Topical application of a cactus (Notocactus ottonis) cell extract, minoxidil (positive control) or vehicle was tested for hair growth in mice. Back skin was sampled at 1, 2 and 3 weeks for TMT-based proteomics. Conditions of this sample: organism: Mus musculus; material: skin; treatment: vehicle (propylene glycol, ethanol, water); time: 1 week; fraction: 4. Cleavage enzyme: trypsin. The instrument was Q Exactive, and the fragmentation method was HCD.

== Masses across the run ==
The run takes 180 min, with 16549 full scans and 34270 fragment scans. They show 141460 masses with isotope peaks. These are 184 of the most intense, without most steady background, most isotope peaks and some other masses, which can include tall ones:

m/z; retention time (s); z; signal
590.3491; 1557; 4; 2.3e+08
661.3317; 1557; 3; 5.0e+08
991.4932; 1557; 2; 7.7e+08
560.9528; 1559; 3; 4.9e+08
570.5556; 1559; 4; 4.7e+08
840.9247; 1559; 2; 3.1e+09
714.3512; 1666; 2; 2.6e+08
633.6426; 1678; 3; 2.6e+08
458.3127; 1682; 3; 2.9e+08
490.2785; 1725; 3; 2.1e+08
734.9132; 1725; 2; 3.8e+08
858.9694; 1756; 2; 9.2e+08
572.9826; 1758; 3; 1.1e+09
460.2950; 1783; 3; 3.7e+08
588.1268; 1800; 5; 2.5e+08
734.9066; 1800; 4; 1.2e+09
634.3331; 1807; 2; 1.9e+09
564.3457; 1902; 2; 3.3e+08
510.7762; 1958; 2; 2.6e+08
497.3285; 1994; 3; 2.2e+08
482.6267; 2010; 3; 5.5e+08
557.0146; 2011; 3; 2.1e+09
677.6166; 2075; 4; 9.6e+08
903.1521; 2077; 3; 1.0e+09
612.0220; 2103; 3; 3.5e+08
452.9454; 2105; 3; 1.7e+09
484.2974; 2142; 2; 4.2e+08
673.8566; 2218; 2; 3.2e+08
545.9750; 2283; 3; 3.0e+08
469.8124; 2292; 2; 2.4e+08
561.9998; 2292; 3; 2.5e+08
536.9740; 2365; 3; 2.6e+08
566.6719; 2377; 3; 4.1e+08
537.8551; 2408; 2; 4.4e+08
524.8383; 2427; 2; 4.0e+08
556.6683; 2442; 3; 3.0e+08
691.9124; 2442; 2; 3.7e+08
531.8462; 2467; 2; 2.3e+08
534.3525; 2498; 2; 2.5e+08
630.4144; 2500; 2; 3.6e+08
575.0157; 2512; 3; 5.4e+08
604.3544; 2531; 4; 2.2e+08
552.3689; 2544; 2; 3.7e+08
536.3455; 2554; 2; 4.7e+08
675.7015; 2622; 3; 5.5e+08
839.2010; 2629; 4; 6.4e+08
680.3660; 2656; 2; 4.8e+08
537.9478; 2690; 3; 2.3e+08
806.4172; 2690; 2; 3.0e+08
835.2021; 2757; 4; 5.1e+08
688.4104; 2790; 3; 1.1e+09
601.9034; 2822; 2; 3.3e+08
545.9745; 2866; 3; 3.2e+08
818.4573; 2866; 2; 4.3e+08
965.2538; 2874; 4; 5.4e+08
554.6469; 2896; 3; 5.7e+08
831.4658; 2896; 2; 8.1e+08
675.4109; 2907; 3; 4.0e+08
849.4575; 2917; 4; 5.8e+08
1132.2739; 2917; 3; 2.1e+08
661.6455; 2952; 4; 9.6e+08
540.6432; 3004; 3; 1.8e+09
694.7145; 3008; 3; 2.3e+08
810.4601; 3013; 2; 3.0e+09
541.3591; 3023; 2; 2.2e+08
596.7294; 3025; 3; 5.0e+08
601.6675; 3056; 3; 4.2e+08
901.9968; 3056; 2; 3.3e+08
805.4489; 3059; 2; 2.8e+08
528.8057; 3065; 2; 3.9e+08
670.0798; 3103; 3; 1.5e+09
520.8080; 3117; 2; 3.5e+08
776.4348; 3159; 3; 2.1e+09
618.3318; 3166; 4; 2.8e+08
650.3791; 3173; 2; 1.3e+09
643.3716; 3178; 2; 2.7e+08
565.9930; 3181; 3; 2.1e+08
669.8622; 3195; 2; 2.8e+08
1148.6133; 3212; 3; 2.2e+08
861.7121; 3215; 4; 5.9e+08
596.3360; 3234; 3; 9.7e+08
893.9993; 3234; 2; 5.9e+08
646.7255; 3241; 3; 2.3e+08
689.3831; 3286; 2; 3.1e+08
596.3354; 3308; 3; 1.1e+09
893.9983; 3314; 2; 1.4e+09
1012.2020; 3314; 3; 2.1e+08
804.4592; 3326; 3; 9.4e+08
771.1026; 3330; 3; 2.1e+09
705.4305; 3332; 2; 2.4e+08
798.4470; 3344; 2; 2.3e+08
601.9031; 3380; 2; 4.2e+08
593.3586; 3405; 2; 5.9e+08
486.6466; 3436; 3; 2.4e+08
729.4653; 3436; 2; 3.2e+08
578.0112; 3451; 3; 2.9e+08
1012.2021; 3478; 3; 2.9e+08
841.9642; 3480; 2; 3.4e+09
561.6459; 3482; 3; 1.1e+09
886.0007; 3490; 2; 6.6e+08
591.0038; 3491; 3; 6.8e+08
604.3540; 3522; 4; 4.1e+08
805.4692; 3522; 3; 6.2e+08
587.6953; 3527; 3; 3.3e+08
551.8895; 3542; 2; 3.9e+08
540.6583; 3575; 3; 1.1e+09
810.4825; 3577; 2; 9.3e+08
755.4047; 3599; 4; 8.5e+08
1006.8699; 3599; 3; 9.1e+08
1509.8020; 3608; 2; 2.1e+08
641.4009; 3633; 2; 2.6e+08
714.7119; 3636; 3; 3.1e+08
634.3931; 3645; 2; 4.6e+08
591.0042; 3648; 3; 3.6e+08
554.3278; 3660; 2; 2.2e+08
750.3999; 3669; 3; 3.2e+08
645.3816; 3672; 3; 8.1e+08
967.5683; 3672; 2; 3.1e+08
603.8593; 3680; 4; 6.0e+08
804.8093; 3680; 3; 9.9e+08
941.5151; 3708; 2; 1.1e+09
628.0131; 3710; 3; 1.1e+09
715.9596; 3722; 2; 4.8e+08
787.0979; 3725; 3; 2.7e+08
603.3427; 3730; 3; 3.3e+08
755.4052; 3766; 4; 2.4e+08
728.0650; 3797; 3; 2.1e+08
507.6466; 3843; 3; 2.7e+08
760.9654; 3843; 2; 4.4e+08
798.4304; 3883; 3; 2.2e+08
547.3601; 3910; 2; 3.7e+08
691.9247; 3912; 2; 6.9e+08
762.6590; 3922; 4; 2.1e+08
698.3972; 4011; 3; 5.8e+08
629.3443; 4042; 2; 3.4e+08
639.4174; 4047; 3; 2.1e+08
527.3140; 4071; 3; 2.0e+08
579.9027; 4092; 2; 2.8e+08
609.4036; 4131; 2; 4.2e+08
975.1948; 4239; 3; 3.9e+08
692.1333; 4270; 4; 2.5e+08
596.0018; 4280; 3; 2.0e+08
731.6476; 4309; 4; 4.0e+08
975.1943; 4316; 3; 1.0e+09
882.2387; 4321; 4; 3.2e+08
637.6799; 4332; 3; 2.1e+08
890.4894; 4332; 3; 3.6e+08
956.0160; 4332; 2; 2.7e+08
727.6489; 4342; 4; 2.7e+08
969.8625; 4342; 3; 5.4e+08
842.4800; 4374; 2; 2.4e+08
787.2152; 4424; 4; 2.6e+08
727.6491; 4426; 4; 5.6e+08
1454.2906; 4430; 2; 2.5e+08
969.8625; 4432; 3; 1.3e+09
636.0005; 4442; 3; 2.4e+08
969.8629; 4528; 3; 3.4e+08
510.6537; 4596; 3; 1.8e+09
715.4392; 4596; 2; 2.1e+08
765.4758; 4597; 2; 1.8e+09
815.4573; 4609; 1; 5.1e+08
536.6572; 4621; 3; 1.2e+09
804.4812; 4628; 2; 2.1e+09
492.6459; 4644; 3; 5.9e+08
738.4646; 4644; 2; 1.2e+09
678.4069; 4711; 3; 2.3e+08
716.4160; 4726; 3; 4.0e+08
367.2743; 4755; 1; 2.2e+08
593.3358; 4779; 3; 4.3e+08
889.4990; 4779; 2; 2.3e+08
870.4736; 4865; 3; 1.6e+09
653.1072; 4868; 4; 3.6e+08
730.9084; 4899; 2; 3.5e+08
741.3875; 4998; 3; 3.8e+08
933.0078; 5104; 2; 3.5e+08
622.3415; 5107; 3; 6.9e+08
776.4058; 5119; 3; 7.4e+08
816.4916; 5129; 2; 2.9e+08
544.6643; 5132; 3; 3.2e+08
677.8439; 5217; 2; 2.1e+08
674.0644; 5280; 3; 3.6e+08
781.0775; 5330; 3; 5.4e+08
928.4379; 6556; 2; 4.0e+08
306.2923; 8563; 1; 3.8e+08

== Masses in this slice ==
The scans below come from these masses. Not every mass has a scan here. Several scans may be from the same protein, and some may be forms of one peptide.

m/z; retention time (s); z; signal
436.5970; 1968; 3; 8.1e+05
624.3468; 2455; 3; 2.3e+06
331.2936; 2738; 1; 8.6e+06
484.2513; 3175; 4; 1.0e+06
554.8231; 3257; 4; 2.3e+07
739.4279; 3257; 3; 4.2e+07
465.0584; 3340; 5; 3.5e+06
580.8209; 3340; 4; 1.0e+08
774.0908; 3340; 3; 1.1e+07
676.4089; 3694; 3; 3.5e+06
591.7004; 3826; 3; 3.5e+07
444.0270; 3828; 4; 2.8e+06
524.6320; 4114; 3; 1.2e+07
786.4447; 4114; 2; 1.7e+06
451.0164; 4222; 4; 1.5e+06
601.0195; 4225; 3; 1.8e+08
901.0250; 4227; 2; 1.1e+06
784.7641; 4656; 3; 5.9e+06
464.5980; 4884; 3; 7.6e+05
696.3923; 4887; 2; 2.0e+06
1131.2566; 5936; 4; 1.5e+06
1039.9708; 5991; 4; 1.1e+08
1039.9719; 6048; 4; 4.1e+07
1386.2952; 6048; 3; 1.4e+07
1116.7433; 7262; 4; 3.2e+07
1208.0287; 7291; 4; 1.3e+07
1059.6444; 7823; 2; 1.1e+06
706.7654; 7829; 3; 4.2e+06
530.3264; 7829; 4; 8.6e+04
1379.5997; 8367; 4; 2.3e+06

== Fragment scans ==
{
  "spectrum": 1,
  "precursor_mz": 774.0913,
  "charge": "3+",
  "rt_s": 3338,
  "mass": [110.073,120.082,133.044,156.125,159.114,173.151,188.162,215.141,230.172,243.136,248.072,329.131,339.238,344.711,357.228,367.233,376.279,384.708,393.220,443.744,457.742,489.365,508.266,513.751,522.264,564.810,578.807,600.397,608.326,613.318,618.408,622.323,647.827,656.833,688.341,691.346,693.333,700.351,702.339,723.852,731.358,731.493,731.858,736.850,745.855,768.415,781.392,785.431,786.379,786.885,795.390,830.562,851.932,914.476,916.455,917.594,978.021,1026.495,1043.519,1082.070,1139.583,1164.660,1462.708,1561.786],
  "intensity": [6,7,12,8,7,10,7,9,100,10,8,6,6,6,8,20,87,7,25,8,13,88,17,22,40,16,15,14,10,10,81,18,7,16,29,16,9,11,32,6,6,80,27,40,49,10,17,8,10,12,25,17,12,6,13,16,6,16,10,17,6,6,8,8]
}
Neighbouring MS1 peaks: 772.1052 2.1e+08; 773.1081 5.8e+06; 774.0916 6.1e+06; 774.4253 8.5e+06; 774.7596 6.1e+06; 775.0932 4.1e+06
Best match: [TMT6plex]-HFRDEELSC[Carbamidomethyl]SVLELK[TMT6plex]
Confidence: 99%
Fragment matches:
ion	m/z
imm(H)	110.073
imm(F)	120.082
imm(C(cam))	133.044
int. EL-CO	215.141
tag ion	230.172
int. EL	243.136
int. SC[Carbamidomethyl]	248.072
a1+	339.238
b1+	367.233
y1+	376.279
b4-NH3++	384.708
b4++	393.220
b5++	457.742
y2+	489.365
b6-NH3++	513.751
b6++	522.264
b7++	578.807
y3-H2O+	600.397
b8-H2O++	613.318
y3+	618.408
b8++	622.323
b9-H2O++	693.333
b9++	702.339
y4+	731.493
b10-H2O++	736.850
b10++	745.855
y11++	768.415
b4+	785.431
b11-H2O++	786.379
b11-H2O++ isotope	786.885
b11++	795.390
y5+	830.562
b12++	851.932
b5+	914.476
b13++	916.455
y6+	917.594
b6-NH3+	1026.495
b6+	1043.519
b7-NH3+	1139.583
y8+	1164.660

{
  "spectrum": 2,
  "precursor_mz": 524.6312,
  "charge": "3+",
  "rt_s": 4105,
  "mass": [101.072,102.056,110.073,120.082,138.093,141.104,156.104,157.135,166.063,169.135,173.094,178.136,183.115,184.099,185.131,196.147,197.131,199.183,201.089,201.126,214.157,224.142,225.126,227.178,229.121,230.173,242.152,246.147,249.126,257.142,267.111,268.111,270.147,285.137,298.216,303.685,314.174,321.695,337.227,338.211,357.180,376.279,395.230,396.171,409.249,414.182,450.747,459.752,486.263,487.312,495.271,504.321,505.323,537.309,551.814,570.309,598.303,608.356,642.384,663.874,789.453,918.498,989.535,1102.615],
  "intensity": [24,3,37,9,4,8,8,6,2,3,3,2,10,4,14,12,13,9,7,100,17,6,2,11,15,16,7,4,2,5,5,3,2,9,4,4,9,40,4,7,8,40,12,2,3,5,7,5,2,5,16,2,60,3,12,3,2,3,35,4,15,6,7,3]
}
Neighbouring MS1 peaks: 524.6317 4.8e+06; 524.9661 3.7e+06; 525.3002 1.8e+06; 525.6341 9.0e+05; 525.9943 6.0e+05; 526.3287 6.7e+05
Best match: DLQILAEFHEK[TMT6plex]
Confidence: 99%
Fragment matches:
ion	m/z
imm(Q)	101.072
imm(E)	102.056
imm(H)	110.073
imm(F)	120.082
int. LA-CO	157.135
int. AE-CO	173.094
int. LA	185.131
int. IL-CO	199.183
int. AE	201.089
a2+	201.126
int. LQ-CO	214.157
int. IL	227.178
b2+	229.121
tag ion	230.173
int. LQ	242.152
int. FH-CO	257.142
int. HE	267.111
int. FH	285.137
int. ILA	298.216
int. LAE	314.174
y3++	321.695
b3+	357.180
y1+	376.279
y4++	395.230
int. EFH-H2O	396.171
int. EFH	414.182
y5-H2O++	450.747
y5++	459.752
y6-H2O++	486.263
y2-H2O+	487.312
y6++	495.271
y2+	505.323
y7++	551.814
y8++	608.356
y3+	642.384
y9-NH3++	663.874
y4+	789.453
y5+	918.498
y6+	989.535
y7+	1102.615

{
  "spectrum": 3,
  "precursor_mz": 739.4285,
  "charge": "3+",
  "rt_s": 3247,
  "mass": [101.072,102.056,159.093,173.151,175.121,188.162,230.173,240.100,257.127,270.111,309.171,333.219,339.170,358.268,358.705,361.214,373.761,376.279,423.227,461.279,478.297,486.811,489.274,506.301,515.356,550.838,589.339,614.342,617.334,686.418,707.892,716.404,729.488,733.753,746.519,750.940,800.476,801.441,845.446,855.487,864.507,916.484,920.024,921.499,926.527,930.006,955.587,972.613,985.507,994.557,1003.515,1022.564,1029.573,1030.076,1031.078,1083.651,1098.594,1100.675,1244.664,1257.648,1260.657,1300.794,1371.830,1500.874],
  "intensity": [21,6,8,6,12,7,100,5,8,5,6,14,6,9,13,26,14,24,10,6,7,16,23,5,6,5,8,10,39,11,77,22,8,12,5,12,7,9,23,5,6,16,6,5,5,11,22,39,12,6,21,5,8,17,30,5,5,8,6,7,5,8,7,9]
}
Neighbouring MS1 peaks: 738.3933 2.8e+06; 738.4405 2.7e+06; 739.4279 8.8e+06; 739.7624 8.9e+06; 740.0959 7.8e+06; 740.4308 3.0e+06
Best match: [TMT6plex]-MQQVEASLQPETLRK[TMT6plex]
Confidence: 99%
Fragment matches:
ion	m/z
imm(Q)	101.072
imm(E)	102.056
tag ion	230.173
int. QQ	257.127
a1+	333.219
y1-H2O+	358.268
b1+	361.214
y4++	373.761
y1+	376.279
a2+	461.279
y6-NH3++	478.297
y6++	486.811
b2+	489.274
y2-NH3+	515.356
y7++	550.838
a3+	589.339
b3+	617.334
y10++	686.418
b4+	716.404
y4-NH3+	729.488
precursor-NH3+++	733.753
y4+	746.519
y11++	750.940
y12++	800.476
b5+	845.446
y13++	864.507
b6+	916.484
y14-NH3++	920.024
y6-NH3+	955.587
y6+	972.613
b7-H2O+	985.507
b7+	1003.515
y7-NH3+	1083.651
b8-H2O+	1098.594
y7+	1100.675
b9+	1244.664
y9+	1300.794
y10+	1371.830
y11+	1500.874

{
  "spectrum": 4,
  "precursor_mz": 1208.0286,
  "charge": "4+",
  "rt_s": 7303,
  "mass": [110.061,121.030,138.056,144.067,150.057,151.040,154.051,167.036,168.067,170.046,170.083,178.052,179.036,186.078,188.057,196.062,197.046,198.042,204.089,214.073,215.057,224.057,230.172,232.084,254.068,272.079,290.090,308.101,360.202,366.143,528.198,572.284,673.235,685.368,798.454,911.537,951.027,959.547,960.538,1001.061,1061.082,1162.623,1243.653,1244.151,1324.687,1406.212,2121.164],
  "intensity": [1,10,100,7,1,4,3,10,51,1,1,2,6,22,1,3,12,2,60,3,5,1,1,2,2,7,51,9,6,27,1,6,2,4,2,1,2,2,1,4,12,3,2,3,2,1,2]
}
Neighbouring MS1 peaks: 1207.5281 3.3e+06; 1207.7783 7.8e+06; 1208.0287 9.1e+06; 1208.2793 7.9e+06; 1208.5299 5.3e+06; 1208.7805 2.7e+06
Best match: [TMT6plex]-YTGNASALLILPDQGR, glycosylated (about 2910 Da of glycan, composition uncertain), taking the precursor as the M+1 isotope peak
Confidence: 90%
Fragment matches:
ion	m/z
HexNAc fragment oxonium	138.056
HexNAc fragment oxonium	144.067
HexNAc-2H2O oxonium	168.067
HexNAc-H2O oxonium	186.078
HexNAc oxonium	204.089
tag ion	230.172
NeuGc-H2O oxonium	290.090
NeuGc oxonium	308.101
y3+	360.202
HexHexNAc oxonium	366.143
Hex2HexNAc oxonium	528.198
y5+	572.284
y6+	685.368
y7+	798.454
y8+	911.537
Y0++	959.547
Y1++	1061.082
Y2++	1162.623
Y3++	1243.653
Y3++ isotope	1244.151
Y4++	1324.687
Y1+	2121.164

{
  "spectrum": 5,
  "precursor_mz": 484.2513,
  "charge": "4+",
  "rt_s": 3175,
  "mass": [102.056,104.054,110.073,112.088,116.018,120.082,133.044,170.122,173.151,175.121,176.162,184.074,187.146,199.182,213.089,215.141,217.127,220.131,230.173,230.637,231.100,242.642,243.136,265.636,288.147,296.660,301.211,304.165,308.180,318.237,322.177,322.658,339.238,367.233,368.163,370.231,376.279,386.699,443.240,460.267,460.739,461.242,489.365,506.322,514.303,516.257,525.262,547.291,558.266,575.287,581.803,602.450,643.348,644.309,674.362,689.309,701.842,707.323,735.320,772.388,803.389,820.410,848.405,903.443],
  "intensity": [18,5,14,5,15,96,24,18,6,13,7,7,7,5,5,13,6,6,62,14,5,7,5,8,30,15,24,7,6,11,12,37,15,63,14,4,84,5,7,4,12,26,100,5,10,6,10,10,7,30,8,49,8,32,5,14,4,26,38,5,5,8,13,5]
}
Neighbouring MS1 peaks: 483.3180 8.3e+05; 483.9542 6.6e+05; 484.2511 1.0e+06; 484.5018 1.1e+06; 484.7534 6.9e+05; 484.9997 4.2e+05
Best match: [TMT6plex]-HFEELETIMDRER
Confidence: 99%
Fragment matches:
ion	m/z
imm(E)	102.056
imm(M)	104.054
imm(H)	110.073
imm(R-NH3)	112.088
imm(F)	120.082
y1+	175.121
tag ion	230.173
y3++	230.637
y2+	304.165
b3++	322.177
a1+	339.238
b1+	367.233
b4++	386.699
b5++	443.240
y3+	460.267
y7++	460.739
b2+	514.303
y8-H2O++	516.257
y8++	525.262
y4-NH3+	558.266
y9++	581.803
b3+	643.348
y5-NH3+	689.309
y11-H2O++	701.842
b4+	772.388
y7-NH3+	903.443
Apparently also in the isolation window: [TMT6plex]-AC[Carbamidomethyl]NC[Carbamidomethyl]LLLK[TMT6plex] (3+, m/z 483.95): y1+ 376.279, b2+ 461.242, y2+ 489.365, b3+ 575.287, y3+ 602.450, b4+ 735.320, b5+ 848.405

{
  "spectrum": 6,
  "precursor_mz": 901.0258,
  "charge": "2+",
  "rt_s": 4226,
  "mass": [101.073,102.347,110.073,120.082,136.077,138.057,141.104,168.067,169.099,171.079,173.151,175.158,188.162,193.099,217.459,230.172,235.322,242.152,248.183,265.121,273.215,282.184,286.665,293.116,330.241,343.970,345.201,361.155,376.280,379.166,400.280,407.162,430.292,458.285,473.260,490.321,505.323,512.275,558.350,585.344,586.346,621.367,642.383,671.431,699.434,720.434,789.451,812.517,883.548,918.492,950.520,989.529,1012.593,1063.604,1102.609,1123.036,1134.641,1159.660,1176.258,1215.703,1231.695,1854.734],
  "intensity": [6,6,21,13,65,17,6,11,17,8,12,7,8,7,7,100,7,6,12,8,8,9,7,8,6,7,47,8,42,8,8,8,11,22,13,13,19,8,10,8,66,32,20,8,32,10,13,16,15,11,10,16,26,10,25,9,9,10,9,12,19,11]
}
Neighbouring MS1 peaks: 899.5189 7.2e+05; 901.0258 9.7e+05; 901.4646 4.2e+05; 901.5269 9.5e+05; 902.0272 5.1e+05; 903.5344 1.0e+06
Relative to scan 2, this peptide measures about 229.17 Da heavier. The peaks in common include that scan's y1+, y2+, y3+, y4+, y5+, y6+ and y7+. Shifted by that mass: scan 2's b2+ to 458.285, b3+ to 586.346.
Best match: [TMT6plex]-DLQILAEFHEK[TMT6plex]
Confidence: 99%
Fragment matches:
ion	m/z
imm(Q)	101.073
imm(H)	110.073
imm(F)	120.082
tag ion	230.172
int. LQ	242.152
b1+	345.201
y1+	376.280
a2+	430.292
b2+	458.285
y2+	505.323
a3+	558.350
b3+	586.346
y3+	642.383
a4+	671.431
b4+	699.434
y4+	789.451
b5+	812.517
b6+	883.548
y5+	918.492
y6+	989.529
b7+	1012.593
y7+	1102.609
b8+	1159.660
y8+	1215.703

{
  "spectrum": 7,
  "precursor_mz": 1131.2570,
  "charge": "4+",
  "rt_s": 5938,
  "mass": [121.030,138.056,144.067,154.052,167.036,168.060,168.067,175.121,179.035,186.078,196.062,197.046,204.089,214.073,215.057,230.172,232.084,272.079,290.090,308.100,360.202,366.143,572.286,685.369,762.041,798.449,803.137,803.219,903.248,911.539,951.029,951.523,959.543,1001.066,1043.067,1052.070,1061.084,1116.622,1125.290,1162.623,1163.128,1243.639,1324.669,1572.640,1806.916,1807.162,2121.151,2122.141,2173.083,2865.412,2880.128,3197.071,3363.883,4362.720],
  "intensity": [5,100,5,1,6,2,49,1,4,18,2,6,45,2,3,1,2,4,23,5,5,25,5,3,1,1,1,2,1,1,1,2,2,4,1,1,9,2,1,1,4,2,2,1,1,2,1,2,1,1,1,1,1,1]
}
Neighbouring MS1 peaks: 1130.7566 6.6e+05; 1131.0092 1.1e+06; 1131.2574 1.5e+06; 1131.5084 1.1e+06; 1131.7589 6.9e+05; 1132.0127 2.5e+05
Best match: [TMT6plex]-YTGNASALLILPDQGR carrying about 2604 Da of N-glycan of unsettled composition
Confidence: 90%
Fragment matches:
ion	m/z
HexNAc fragment oxonium	138.056
HexNAc fragment oxonium	144.067
HexNAc-2H2O oxonium	168.067
y1+	175.121
HexNAc-H2O oxonium	186.078
HexNAc oxonium	204.089
tag ion	230.172
y3+	360.202
HexHexNAc oxonium	366.143
y5+	572.286
y6+	685.369
y7+	798.449
y8+	911.539
Y0++	959.543
Y1++	1061.084
Y2++	1162.623
Y3++	1243.639
Y4++	1324.669
Y1+	2121.151
Y1+ isotope	2122.141

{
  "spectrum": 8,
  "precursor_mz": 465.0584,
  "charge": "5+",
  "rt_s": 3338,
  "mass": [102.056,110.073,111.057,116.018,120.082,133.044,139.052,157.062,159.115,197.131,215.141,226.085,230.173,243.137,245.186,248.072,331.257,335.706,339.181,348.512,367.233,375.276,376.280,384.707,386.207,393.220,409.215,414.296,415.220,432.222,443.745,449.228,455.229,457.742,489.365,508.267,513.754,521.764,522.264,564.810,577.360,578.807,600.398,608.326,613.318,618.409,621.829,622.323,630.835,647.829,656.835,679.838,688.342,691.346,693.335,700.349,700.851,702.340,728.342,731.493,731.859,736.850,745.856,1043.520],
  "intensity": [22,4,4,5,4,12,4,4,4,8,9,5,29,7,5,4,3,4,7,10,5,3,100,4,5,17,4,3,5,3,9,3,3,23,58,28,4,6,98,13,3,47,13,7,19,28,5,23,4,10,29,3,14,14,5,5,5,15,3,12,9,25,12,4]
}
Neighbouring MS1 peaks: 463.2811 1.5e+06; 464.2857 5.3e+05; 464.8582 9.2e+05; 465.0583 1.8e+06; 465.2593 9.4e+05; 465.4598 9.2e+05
Best match: [TMT6plex]-HFRDEELSC[Carbamidomethyl]SVLELK[TMT6plex] selected as M+1
Confidence: 99%
Fragment matches:
ion	m/z
imm(E)	102.056
imm(H)	110.073
imm(F)	120.082
imm(C(cam))	133.044
int. EL-CO	215.141
tag ion	230.173
int. EL	243.137
y2++	245.186
int. SC[Carbamidomethyl]	248.072
b3++	335.706
b6+++	348.512
b1+	367.233
y1+	376.280
b4-NH3++	384.707
b7+++	386.207
b4++	393.220
b8+++	415.220
b5-NH3++	449.228
b5++	457.742
y2+	489.365
b6-NH3++	513.754
b6++	522.264
b7++	578.807
y3-H2O+	600.398
b8-H2O++	613.318
y3+	618.409
b8++	622.323
b9-H2O++	693.335
b9++	702.340
y4+	731.493
b10-H2O++	736.850
b10++	745.856
b6+	1043.520

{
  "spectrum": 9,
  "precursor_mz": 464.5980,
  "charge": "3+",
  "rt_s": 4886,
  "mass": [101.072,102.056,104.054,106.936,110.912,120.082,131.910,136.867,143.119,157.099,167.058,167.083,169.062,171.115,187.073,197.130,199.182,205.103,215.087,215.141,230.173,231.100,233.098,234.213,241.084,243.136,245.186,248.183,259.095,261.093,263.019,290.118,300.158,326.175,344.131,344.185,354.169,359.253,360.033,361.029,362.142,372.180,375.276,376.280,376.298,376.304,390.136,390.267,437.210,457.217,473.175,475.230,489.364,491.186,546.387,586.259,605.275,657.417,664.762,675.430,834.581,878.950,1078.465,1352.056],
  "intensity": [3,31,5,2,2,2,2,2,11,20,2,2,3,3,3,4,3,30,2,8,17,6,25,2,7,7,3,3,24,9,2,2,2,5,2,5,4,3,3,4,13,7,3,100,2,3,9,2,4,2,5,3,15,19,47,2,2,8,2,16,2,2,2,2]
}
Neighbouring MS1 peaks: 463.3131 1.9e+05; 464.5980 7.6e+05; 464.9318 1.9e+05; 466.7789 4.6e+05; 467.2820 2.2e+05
Best match: TMEEILEGLK[TMT6plex]
Confidence: 99%
Fragment matches:
ion	m/z
imm(E)	102.056
imm(M)	104.054
int. GL-CO	143.119
int. EG-H2O	169.062
int. GL	171.115
int. EG	187.073
a2+	205.103
b2-H2O+	215.087
int. EI-CO	215.141
tag ion	230.173
int. EE-CO	231.100
b2+	233.098
int. EE-H2O	241.084
int. EI	243.136
y2++	245.186
int. EE	259.095
int. ME	261.093
int. LEG	300.158
b3-H2O+	344.131
int. EEI-H2O	354.169
y1-NH3+	359.253
b3+	362.142
int. EEI	372.180
y1+	376.280
int. MEE	390.136
b4-H2O+	473.175
y2+	489.364
b4+	491.186
y3+	546.387
b5-H2O+	586.259
y4-H2O+	657.417
y4+	675.430

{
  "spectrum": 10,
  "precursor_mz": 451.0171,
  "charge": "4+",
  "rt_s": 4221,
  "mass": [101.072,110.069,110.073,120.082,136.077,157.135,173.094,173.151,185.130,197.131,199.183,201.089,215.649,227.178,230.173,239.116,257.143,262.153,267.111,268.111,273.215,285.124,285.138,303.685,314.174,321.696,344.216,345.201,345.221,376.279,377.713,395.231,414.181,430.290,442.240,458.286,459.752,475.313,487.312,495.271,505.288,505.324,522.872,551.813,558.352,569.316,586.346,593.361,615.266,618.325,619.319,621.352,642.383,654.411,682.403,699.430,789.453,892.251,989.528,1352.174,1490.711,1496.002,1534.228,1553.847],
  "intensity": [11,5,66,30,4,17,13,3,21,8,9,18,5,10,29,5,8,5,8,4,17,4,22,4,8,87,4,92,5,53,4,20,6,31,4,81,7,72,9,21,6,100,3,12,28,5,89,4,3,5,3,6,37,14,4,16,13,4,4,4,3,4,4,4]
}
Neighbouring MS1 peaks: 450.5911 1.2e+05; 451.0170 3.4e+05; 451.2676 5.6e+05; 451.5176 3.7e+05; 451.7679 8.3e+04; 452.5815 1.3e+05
Same neutral mass as scan 6, in a different charge state and at about the same time. The peaks in common include scan 6's b2+, b3+, b4+, y1+, y2+, y3+, y4+ and y6+.
Best match: [TMT6plex]-DLQILAEFHEK[TMT6plex]
Confidence: 99%
Fragment matches:
ion	m/z
imm(Q)	101.072
imm(H)	110.073
imm(F)	120.082
int. LA-CO	157.135
int. AE-CO	173.094
int. LA	185.130
int. IL-CO	199.183
int. AE	201.089
int. IL	227.178
tag ion	230.173
int. HE-CO	239.116
int. FH-CO	257.143
int. HE	267.111
int. FH	285.138
int. LAE	314.174
y3++	321.696
b1+	345.201
y1+	376.279
y4++	395.231
int. EFH	414.181
a2+	430.290
b2+	458.286
y5++	459.752
y2-H2O+	487.312
y6++	495.271
y2+	505.324
y7++	551.813
a3+	558.352
b3-NH3+	569.316
b3+	586.346
y3+	642.383
b4-NH3+	682.403
b4+	699.430
y4+	789.453
y6+	989.528

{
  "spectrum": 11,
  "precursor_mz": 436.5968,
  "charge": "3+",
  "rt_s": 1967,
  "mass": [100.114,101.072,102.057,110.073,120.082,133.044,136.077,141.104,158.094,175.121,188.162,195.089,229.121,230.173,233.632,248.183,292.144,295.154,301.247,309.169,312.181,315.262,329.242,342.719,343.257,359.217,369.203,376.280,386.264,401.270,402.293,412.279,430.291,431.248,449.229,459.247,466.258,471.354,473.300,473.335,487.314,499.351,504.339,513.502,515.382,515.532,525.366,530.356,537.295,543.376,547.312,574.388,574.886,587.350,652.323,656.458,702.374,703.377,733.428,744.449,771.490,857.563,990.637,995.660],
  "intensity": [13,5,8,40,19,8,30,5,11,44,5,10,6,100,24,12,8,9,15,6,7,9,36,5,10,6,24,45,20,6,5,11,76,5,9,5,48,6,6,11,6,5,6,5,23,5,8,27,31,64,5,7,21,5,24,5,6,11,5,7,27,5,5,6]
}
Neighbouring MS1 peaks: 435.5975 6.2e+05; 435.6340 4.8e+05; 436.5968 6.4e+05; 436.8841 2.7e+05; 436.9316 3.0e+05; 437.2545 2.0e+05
Best match: [TMT6plex]-VTIIDAPGHR
Confidence: 99%
Fragment matches:
ion	m/z
imm(H)	110.073
y1-NH3+	158.094
y1+	175.121
int. GH	195.089
int. ID	229.121
tag ion	230.173
y4++	233.632
int. PGH	292.144
y2-NH3+	295.154
a1+	301.247
y2+	312.181
b1+	329.242
y3+	369.203
a2+	402.293
b2-H2O+	412.279
b2+	430.291
y4-NH3+	449.229
y4+	466.258
a3+	515.382
b3-H2O+	525.366
y5+	537.295
b3+	543.376
y6+	652.323
b4+	656.458
b5+	771.490

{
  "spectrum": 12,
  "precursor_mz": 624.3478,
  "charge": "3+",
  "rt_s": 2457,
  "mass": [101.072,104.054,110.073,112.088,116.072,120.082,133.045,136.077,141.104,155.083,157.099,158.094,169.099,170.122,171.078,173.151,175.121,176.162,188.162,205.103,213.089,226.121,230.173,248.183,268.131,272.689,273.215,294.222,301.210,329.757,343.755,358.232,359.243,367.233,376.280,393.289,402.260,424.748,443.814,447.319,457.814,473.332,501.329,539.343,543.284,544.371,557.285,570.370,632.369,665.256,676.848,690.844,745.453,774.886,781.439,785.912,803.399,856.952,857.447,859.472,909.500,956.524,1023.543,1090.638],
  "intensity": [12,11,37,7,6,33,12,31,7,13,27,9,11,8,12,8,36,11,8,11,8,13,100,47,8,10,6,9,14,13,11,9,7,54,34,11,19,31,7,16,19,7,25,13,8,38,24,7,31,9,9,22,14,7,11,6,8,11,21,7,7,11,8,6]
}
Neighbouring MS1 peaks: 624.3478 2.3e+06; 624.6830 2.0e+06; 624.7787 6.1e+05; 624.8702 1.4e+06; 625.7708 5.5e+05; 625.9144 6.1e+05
Best match: [TMT6plex]-ATVMLYDDSNK[TMT6plex]R
Confidence: 99%
Fragment matches:
ion	m/z
imm(M)	104.054
imm(R-NH3)	112.088
imm(Y)	136.077
y1-NH3+	158.094
y1+	175.121
tag ion	230.173
a1+	273.215
b1+	301.210
y4-H2O++	358.232
y4++	367.233
b2+	402.260
y5++	424.748
a3+	473.332
b3+	501.329
b4+	632.369
y9-H2O++	676.848
b5+	745.453
y11++	785.912
b7+	1023.543

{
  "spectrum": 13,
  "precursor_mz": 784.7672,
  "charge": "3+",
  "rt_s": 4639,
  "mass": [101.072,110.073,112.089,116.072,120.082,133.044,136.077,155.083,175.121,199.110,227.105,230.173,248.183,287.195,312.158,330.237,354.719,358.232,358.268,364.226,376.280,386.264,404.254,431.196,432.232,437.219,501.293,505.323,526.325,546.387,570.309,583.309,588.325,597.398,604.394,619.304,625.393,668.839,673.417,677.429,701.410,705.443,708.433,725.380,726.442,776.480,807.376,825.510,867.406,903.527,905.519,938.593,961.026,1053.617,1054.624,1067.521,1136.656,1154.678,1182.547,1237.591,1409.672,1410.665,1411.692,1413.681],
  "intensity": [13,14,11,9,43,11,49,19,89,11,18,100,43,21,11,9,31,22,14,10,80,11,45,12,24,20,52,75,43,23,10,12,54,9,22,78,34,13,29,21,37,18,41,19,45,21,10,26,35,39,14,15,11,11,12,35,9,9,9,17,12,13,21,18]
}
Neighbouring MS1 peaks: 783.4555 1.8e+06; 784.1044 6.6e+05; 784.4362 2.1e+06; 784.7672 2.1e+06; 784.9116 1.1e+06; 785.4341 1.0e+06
Best match: [TMT6plex]-SDYRLEEDVLPEMGIK[TMT6plex]
Confidence: 70%
Other contenders: none of these - 30%
Fragment matches:
ion	m/z
imm(R-NH3)	112.089
imm(Y)	136.077
tag ion	230.173
y1-H2O+	358.268
y1+	376.280
int. EMGI	431.196
b2+	432.232
y3+	546.387
b8++	619.304
b9++	668.839
y4+	677.429
b10++	725.380
y6+	903.527
y14++	961.026
b8+	1237.591

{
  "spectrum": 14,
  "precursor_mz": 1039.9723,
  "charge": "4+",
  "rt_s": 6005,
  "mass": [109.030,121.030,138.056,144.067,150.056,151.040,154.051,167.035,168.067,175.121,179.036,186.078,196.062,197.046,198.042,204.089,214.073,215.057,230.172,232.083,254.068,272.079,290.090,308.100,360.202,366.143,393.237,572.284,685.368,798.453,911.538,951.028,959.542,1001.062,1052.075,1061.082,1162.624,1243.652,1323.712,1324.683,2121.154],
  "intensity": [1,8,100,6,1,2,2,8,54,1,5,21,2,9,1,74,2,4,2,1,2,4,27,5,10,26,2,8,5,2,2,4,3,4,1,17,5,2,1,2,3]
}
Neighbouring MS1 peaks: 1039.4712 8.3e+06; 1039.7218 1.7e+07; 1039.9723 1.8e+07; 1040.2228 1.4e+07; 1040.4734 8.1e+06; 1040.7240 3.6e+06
Best match: [TMT6plex]-YTGNASALLILPDQGR with an N-glycan of about 2239 Da, composition not settled
Confidence: 90%
Fragment matches:
ion	m/z
HexNAc fragment oxonium	138.056
HexNAc fragment oxonium	144.067
HexNAc-2H2O oxonium	168.067
y1+	175.121
HexNAc-H2O oxonium	186.078
HexNAc oxonium	204.089
tag ion	230.172
y3+	360.202
HexHexNAc oxonium	366.143
b1+	393.237
y5+	572.284
y6+	685.368
y7+	798.453
y8+	911.538
Y0++	959.542
Y1++	1061.082
Y2++	1162.624
Y3++	1243.652
Y4++	1324.683
Y1+	2121.154

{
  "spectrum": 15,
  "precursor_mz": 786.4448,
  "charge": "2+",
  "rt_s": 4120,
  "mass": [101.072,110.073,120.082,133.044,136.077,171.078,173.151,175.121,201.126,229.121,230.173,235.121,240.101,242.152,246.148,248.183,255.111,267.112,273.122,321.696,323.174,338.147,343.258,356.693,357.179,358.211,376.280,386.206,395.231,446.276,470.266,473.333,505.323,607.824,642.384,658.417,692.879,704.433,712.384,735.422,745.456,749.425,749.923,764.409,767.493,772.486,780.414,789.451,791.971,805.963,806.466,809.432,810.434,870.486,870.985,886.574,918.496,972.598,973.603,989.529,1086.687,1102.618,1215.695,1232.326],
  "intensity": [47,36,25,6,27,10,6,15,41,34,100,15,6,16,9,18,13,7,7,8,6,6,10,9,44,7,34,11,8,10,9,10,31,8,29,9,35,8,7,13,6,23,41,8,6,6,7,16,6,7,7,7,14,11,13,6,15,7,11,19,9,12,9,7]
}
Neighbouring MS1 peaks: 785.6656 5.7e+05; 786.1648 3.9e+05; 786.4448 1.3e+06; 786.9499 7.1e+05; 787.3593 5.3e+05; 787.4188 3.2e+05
The same neutral mass as scan 2, at another charge and at about the same time. The peaks in common include scan 2's b3+, y1+, y2+, y3+, y4+, y5+, y6+ and y7+.
Best match: DLQILAEFHEK[TMT6plex]
Confidence: 99%
Fragment matches:
ion	m/z
imm(Q)	101.072
imm(H)	110.073
imm(F)	120.082
a2+	201.126
b2+	229.121
tag ion	230.173
b3+	357.179
y1+	376.280
b4+	470.266
y2+	505.323
y3+	642.384
y4+	789.451
y5+	918.496
y6+	989.529
y7+	1102.618
y8+	1215.695

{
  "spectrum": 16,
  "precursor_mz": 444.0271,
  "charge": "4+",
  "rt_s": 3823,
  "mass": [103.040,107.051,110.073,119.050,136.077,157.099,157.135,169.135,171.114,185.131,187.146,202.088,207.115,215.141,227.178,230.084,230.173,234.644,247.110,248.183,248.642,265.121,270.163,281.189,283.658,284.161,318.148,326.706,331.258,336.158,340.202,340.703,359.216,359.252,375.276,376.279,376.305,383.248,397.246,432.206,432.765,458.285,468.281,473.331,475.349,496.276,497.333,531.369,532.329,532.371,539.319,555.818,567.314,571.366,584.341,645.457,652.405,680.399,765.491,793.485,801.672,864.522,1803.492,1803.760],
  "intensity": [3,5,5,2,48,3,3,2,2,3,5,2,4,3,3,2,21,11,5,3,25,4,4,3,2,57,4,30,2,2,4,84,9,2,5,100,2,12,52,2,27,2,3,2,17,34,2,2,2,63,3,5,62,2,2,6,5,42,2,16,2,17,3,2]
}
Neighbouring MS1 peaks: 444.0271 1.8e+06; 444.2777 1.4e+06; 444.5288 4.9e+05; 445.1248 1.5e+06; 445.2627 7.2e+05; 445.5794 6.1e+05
Best match: [TMT6plex]-EHALLAYTLGVK[TMT6plex]
Confidence: 99%
Fragment matches:
ion	m/z
imm(H)	110.073
imm(Y)	136.077
int. GV	157.099
int. AL-CO	157.135
int. LG	171.114
int. AL	185.131
int. TL-CO	187.146
int. TL	215.141
int. LL	227.178
tag ion	230.173
int. YT-H2O	247.110
b2++	248.642
int. YT	265.121
b3++	284.161
int. AYT-H2O	318.148
int. AYT	336.158
b4++	340.703
b1+	359.216
y1-NH3+	359.252
y1+	376.279
b5++	397.246
b6++	432.765
a2+	468.281
y2+	475.349
b2+	496.276
y3+	532.371
a3+	539.319
b8-H2O++	555.818
b3+	567.314
y4+	645.457
a4+	652.405
b4+	680.399
a5+	765.491
b5+	793.485
b6+	864.522

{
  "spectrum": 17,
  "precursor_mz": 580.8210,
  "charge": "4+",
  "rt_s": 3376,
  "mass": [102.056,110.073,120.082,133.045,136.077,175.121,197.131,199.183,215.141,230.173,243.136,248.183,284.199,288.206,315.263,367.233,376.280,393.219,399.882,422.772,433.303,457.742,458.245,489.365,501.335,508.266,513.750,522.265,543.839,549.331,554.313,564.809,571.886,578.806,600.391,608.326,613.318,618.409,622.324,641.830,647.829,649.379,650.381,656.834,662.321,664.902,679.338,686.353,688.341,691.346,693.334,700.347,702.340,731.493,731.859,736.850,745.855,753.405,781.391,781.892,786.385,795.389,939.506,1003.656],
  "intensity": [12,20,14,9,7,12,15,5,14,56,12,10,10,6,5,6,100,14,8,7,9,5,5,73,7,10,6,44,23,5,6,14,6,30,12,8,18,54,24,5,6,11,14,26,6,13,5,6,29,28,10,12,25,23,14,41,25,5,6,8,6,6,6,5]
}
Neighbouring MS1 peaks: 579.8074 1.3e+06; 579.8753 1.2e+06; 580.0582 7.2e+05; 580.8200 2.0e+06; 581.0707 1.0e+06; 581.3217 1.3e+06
The same neutral mass as scan 1, in a different charge state. Recurring here: that scan's b8++, b9++, b10++, b11++, y1+, y2+, y3+ and y4+.
Best match: [TMT6plex]-HFRDEELSC[Carbamidomethyl]SVLELK[TMT6plex]
Confidence: 99%
Fragment matches:
ion	m/z
imm(E)	102.056
imm(H)	110.073
imm(F)	120.082
imm(C(cam))	133.045
int. EL-CO	215.141
tag ion	230.173
int. EL	243.136
b1+	367.233
y1+	376.280
b4++	393.219
b5++	457.742
b5++ isotope	458.245
y2+	489.365
b6-NH3++	513.750
b6++	522.265
b7++	578.806
b8-H2O++	613.318
y3+	618.409
b8++	622.324
b9-H2O++	693.334
b9++	702.340
y4+	731.493
b10-H2O++	736.850
b10++	745.855
b11-H2O++	786.385
b11++	795.389

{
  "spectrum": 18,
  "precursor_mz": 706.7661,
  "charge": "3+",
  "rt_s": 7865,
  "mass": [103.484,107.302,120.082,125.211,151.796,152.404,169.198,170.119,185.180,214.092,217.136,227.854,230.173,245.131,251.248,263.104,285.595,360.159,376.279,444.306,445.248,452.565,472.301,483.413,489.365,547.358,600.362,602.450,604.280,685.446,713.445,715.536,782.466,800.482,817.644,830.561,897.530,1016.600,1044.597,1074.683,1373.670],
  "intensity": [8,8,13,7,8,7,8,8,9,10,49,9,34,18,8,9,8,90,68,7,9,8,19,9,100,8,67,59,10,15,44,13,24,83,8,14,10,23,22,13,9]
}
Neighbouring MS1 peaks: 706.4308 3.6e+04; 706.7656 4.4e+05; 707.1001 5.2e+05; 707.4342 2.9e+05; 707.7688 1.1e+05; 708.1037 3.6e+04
Best match: [TMT6plex]-IEQLSPFPFDLLLK[TMT6plex]
Confidence: 99%
Fragment matches:
ion	m/z
imm(F)	120.082
int. PF-CO	217.136
tag ion	230.173
int. PF	245.131
int. FD	263.104
int. PFD	360.159
y1+	376.279
a2+	444.306
int. LSPF	445.248
b2+	472.301
y2+	489.365
b3+	600.362
y3+	602.450
int. PFPFD	604.280
a4+	685.446
b4+	713.445
y4+	715.536
b5-H2O+	782.466
b5+	800.482
y5+	830.561
b6+	897.530
a7+	1016.600
b7+	1044.597
y7+	1074.683

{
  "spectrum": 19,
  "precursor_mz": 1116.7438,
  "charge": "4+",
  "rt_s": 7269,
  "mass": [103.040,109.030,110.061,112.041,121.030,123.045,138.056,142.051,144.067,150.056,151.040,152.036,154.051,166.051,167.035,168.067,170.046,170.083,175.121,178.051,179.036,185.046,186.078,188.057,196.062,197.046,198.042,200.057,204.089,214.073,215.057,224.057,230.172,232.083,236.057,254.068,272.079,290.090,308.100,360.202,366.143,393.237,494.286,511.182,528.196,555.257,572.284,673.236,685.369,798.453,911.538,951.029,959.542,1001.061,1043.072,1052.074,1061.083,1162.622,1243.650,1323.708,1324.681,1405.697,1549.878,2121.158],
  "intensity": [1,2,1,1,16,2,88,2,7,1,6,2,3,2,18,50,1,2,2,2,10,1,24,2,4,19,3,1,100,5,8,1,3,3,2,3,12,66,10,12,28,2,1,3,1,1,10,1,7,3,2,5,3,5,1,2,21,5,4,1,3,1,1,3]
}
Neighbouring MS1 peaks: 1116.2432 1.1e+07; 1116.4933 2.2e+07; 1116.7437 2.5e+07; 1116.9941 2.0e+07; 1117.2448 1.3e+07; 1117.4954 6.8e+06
Best match: [TMT6plex]-YTGNASALLILPDQGR with an N-glycan of about 2545 Da, composition not settled, taking the precursor as the M+1 isotope peak
Confidence: 90%
Fragment matches:
ion	m/z
HexNAc fragment oxonium	138.056
HexNAc fragment oxonium	144.067
HexNAc-2H2O oxonium	168.067
y1+	175.121
HexNAc-H2O oxonium	186.078
HexNAc oxonium	204.089
tag ion	230.172
NeuGc-H2O oxonium	290.090
NeuGc oxonium	308.100
y3+	360.202
HexHexNAc oxonium	366.143
b1+	393.237
b2+	494.286
Hex2HexNAc oxonium	528.196
y5-NH3+	555.257
y5+	572.284
y6+	685.369
y7+	798.453
y8+	911.538
Y0++	959.542
Y1++	1061.083
Y2++	1162.622
Y3++	1243.650
Y4++	1324.681
Y5++	1405.697
Y1+	2121.158

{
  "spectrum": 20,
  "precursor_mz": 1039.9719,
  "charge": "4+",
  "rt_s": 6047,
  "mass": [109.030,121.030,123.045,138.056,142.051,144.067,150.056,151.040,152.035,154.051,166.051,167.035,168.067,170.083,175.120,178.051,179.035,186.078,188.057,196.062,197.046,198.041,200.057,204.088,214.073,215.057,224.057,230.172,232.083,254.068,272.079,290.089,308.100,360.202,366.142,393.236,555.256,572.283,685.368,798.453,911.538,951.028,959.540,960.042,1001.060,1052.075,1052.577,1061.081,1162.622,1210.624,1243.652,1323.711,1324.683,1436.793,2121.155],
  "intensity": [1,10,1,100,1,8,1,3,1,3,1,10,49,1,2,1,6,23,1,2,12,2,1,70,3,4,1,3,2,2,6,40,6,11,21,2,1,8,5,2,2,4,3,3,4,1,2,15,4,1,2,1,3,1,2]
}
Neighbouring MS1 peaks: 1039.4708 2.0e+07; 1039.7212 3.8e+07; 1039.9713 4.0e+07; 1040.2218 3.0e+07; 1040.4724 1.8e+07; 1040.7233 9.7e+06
Best match: [TMT6plex]-YTGNASALLILPDQGR carrying about 2239 Da of N-glycan of unsettled composition
Confidence: 90%
Fragment matches:
ion	m/z
HexNAc fragment oxonium	138.056
HexNAc fragment oxonium	144.067
HexNAc-2H2O oxonium	168.067
y1+	175.120
HexNAc-H2O oxonium	186.078
HexNAc oxonium	204.088
tag ion	230.172
y3+	360.202
HexHexNAc oxonium	366.142
b1+	393.236
y5-NH3+	555.256
y5+	572.283
y6+	685.368
y7+	798.453
y8+	911.538
Y0++	959.540
Y0++ isotope	960.042
Y1++	1061.081
Y2++	1162.622
Y3++	1243.652
Y4++	1324.683
Y1+	2121.155

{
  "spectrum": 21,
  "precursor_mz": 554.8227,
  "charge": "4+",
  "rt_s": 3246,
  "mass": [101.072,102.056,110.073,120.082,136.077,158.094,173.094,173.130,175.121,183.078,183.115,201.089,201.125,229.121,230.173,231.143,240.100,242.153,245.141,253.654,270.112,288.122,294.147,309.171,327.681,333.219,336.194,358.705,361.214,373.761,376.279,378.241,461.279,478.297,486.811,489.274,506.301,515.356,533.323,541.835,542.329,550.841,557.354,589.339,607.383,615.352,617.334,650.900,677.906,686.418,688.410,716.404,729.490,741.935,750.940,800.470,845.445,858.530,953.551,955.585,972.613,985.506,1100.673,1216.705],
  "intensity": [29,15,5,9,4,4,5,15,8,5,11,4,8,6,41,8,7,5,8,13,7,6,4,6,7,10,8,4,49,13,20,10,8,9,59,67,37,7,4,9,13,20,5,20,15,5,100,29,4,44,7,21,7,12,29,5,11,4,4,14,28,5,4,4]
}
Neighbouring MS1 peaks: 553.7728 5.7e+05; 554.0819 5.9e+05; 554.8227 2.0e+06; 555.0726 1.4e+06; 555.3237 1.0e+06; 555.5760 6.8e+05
The same neutral mass as scan 3, in a different charge state and at about the same time. Shared peaks include scan 3's y4++, y6+, y6++, y7+, y7++, y10++, y11++ and y12++.
Best match: [TMT6plex]-MQQVEASLQPETLRK[TMT6plex]
Confidence: 99%
Fragment matches:
ion	m/z
imm(Q)	101.072
imm(E)	102.056
int. EA-CO	173.094
int. SL-CO	173.130
int. EA-H2O	183.078
int. SL-H2O	183.115
int. EA	201.089
int. SL	201.125
int. VE	229.121
tag ion	230.173
int. LQ	242.153
int. EAS-H2O	270.112
int. EAS	288.122
a1+	333.219
b1+	361.214
y4++	373.761
y1+	376.279
a2+	461.279
y6-NH3++	478.297
y6++	486.811
b2+	489.274
y2-NH3+	515.356
y7-H2O++	541.835
y7-NH3++	542.329
y7++	550.841
a3+	589.339
y8++	607.383
b3+	617.334
y9++	650.900
y10-NH3++	677.906
y10++	686.418
a4+	688.410
b4+	716.404
y4-NH3+	729.490
y11-H2O++	741.935
y11++	750.940
y12++	800.470
b5+	845.445
y5-NH3+	858.530
y6-NH3+	955.585
y6+	972.613
b7-H2O+	985.506
y7+	1100.673

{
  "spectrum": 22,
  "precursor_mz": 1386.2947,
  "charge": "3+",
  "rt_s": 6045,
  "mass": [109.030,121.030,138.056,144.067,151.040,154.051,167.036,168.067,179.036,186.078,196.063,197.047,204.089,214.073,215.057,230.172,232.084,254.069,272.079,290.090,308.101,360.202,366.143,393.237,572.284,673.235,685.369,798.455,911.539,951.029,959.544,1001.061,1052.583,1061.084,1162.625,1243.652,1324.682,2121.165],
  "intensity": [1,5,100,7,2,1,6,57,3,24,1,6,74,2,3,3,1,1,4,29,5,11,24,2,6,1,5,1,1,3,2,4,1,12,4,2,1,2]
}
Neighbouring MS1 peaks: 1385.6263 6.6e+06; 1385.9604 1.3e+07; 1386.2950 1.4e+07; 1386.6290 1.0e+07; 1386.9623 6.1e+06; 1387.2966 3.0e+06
Best match: [TMT6plex]-YTGNASALLILPDQGR plus an N-glycan near 2239 Da; its composition is open
Confidence: 90%
Fragment matches:
ion	m/z
HexNAc fragment oxonium	138.056
HexNAc fragment oxonium	144.067
HexNAc-2H2O oxonium	168.067
HexNAc-H2O oxonium	186.078
HexNAc oxonium	204.089
tag ion	230.172
y3+	360.202
HexHexNAc oxonium	366.143
b1+	393.237
y5+	572.284
y6+	685.369
y7+	798.455
y8+	911.539
Y0++	959.544
Y1++	1061.084
Y2++	1162.625
Y3++	1243.652
Y4++	1324.682
Y1+	2121.165

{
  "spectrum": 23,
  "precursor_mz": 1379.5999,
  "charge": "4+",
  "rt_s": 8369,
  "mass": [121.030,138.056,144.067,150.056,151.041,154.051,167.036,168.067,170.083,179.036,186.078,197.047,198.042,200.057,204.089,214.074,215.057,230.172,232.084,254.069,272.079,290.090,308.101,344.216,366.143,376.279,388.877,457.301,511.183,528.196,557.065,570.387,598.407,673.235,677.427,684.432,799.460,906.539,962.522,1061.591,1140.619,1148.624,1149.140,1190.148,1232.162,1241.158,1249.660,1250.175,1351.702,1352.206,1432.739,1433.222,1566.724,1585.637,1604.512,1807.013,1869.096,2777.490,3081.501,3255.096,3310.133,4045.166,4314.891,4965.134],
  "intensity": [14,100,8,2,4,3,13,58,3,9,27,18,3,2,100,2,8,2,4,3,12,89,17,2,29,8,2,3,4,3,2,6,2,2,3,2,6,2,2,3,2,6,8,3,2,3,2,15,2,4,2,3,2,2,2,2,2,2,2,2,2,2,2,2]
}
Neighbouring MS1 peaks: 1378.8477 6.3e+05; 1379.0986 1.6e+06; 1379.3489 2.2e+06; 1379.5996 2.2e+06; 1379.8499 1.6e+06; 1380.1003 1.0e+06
Best match: [TMT6plex]-NLINDYVSNQTQGMIK[TMT6plex] plus an N-glycan near 3217 Da; its composition is open, taking the precursor as the M+2 isotope peak
Confidence: 90%
Fragment matches:
ion	m/z
HexNAc fragment oxonium	138.056
HexNAc fragment oxonium	144.067
HexNAc-2H2O oxonium	168.067
HexNAc-H2O oxonium	186.078
HexNAc oxonium	204.089
tag ion	230.172
NeuGc-H2O oxonium	290.090
NeuGc oxonium	308.101
b1+	344.216
HexHexNAc oxonium	366.143
y1+	376.279
b2+	457.301
Hex2HexNAc oxonium	528.196
b3+	570.387
y4+	677.427
b4+	684.432
b5+	799.460
y6+	906.539
b6+	962.522
b7+	1061.591
b8+	1148.624
Y1++	1250.175
Y3++	1432.739

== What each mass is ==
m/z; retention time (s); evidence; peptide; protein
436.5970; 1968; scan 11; [TMT6plex]-VTIIDAPGHR; Eef1a1
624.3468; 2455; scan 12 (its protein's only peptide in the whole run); [TMT6plex]-ATVMLYDDSNK[TMT6plex]R; Vasp (rests on one peptide)
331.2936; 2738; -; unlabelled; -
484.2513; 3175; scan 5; [TMT6plex]-HFEELETIMDRER; Smarcc2
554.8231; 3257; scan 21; [TMT6plex]-MQQVEASLQPETLRK[TMT6plex]; Serpina3k (or a close relative)
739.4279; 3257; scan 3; [TMT6plex]-MQQVEASLQPETLRK[TMT6plex]; Serpina3k (or a close relative)
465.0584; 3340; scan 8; [TMT6plex]-HFRDEELSC[Carbamidomethyl]SVLELK[TMT6plex] selected as M+1; Serpina3k (or a close relative)
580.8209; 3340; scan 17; [TMT6plex]-HFRDEELSC[Carbamidomethyl]SVLELK[TMT6plex]; Serpina3k (or a close relative)
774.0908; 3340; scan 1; [TMT6plex]-HFRDEELSC[Carbamidomethyl]SVLELK[TMT6plex]; Serpina3k (or a close relative)
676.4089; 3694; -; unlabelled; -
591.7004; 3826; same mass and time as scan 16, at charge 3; [TMT6plex]-EHALLAYTLGVK[TMT6plex]; Eef1a1 (or a close relative)
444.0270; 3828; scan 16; [TMT6plex]-EHALLAYTLGVK[TMT6plex]; Eef1a1 (or a close relative)
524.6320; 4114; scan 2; DLQILAEFHEK[TMT6plex]; Serpina3k (or a close relative)
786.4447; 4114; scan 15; DLQILAEFHEK[TMT6plex]; Serpina3k (or a close relative)
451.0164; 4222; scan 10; [TMT6plex]-DLQILAEFHEK[TMT6plex]; Serpina3k (or a close relative)
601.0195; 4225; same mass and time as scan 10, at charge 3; [TMT6plex]-DLQILAEFHEK[TMT6plex]; Serpina3k (or a close relative)
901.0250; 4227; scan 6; [TMT6plex]-DLQILAEFHEK[TMT6plex]; Serpina3k (or a close relative)
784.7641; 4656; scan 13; [TMT6plex]-SDYRLEEDVLPEMGIK[TMT6plex] (uncertain); Serpina3k, if the peptide is right
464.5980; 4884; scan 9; TMEEILEGLK[TMT6plex]; Serpina3k
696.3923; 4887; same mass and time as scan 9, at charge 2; TMEEILEGLK[TMT6plex]; Serpina3k
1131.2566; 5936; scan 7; [TMT6plex]-YTGNASALLILPDQGR with an N-glycan of about 2604 Da, composition not settled; Serpina3k
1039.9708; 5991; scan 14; [TMT6plex]-YTGNASALLILPDQGR, glycosylated (about 2239 Da of glycan, composition uncertain); Serpina3k
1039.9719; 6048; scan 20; [TMT6plex]-YTGNASALLILPDQGR, glycosylated (about 2239 Da of glycan, composition uncertain); Serpina3k
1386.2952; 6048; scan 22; [TMT6plex]-YTGNASALLILPDQGR with an N-glycan of about 2239 Da, composition not settled; Serpina3k
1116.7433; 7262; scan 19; [TMT6plex]-YTGNASALLILPDQGR plus an N-glycan near 2545 Da; its composition is open, taking the precursor as the M+1 isotope peak; Serpina3k
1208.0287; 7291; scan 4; [TMT6plex]-YTGNASALLILPDQGR plus an N-glycan near 2910 Da; its composition is open, taking the precursor as the M+1 isotope peak; Serpina3k
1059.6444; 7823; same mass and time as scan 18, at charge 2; [TMT6plex]-IEQLSPFPFDLLLK[TMT6plex]; Ogdh
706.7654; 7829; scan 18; [TMT6plex]-IEQLSPFPFDLLLK[TMT6plex]; Ogdh
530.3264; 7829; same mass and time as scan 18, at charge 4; [TMT6plex]-IEQLSPFPFDLLLK[TMT6plex]; Ogdh
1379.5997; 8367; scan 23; [TMT6plex]-NLINDYVSNQTQGMIK[TMT6plex] carrying about 3217 Da of N-glycan of unsettled composition, taking the precursor as the M+2 isotope peak; Serpina3k

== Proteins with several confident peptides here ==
- Scans 1, 2, 3, 4, 6, 7, 8, 9, 10, 14, 15, 17, 19, 20, 21, 22 and 23: 6 peptides of Serine (or cysteine) peptidase inhibitor, clade A, member 3K (Serpina3k, A0A0R4J0I1, Mus musculus). These scans cover residues 94-103, 145-155, 177-192 and 252-297 of its 418 residues. 3 of the peptides could also come from a close relative. Scan 13 may belong here too.
- Scans 11 and 16: 2 peptides of Elongation factor 1-alpha 1 (Eef1a1, P10126, Mus musculus). These scans cover residues 87-96 and 135-146 of its 462 residues. 1 of the peptides could also come from a close relative.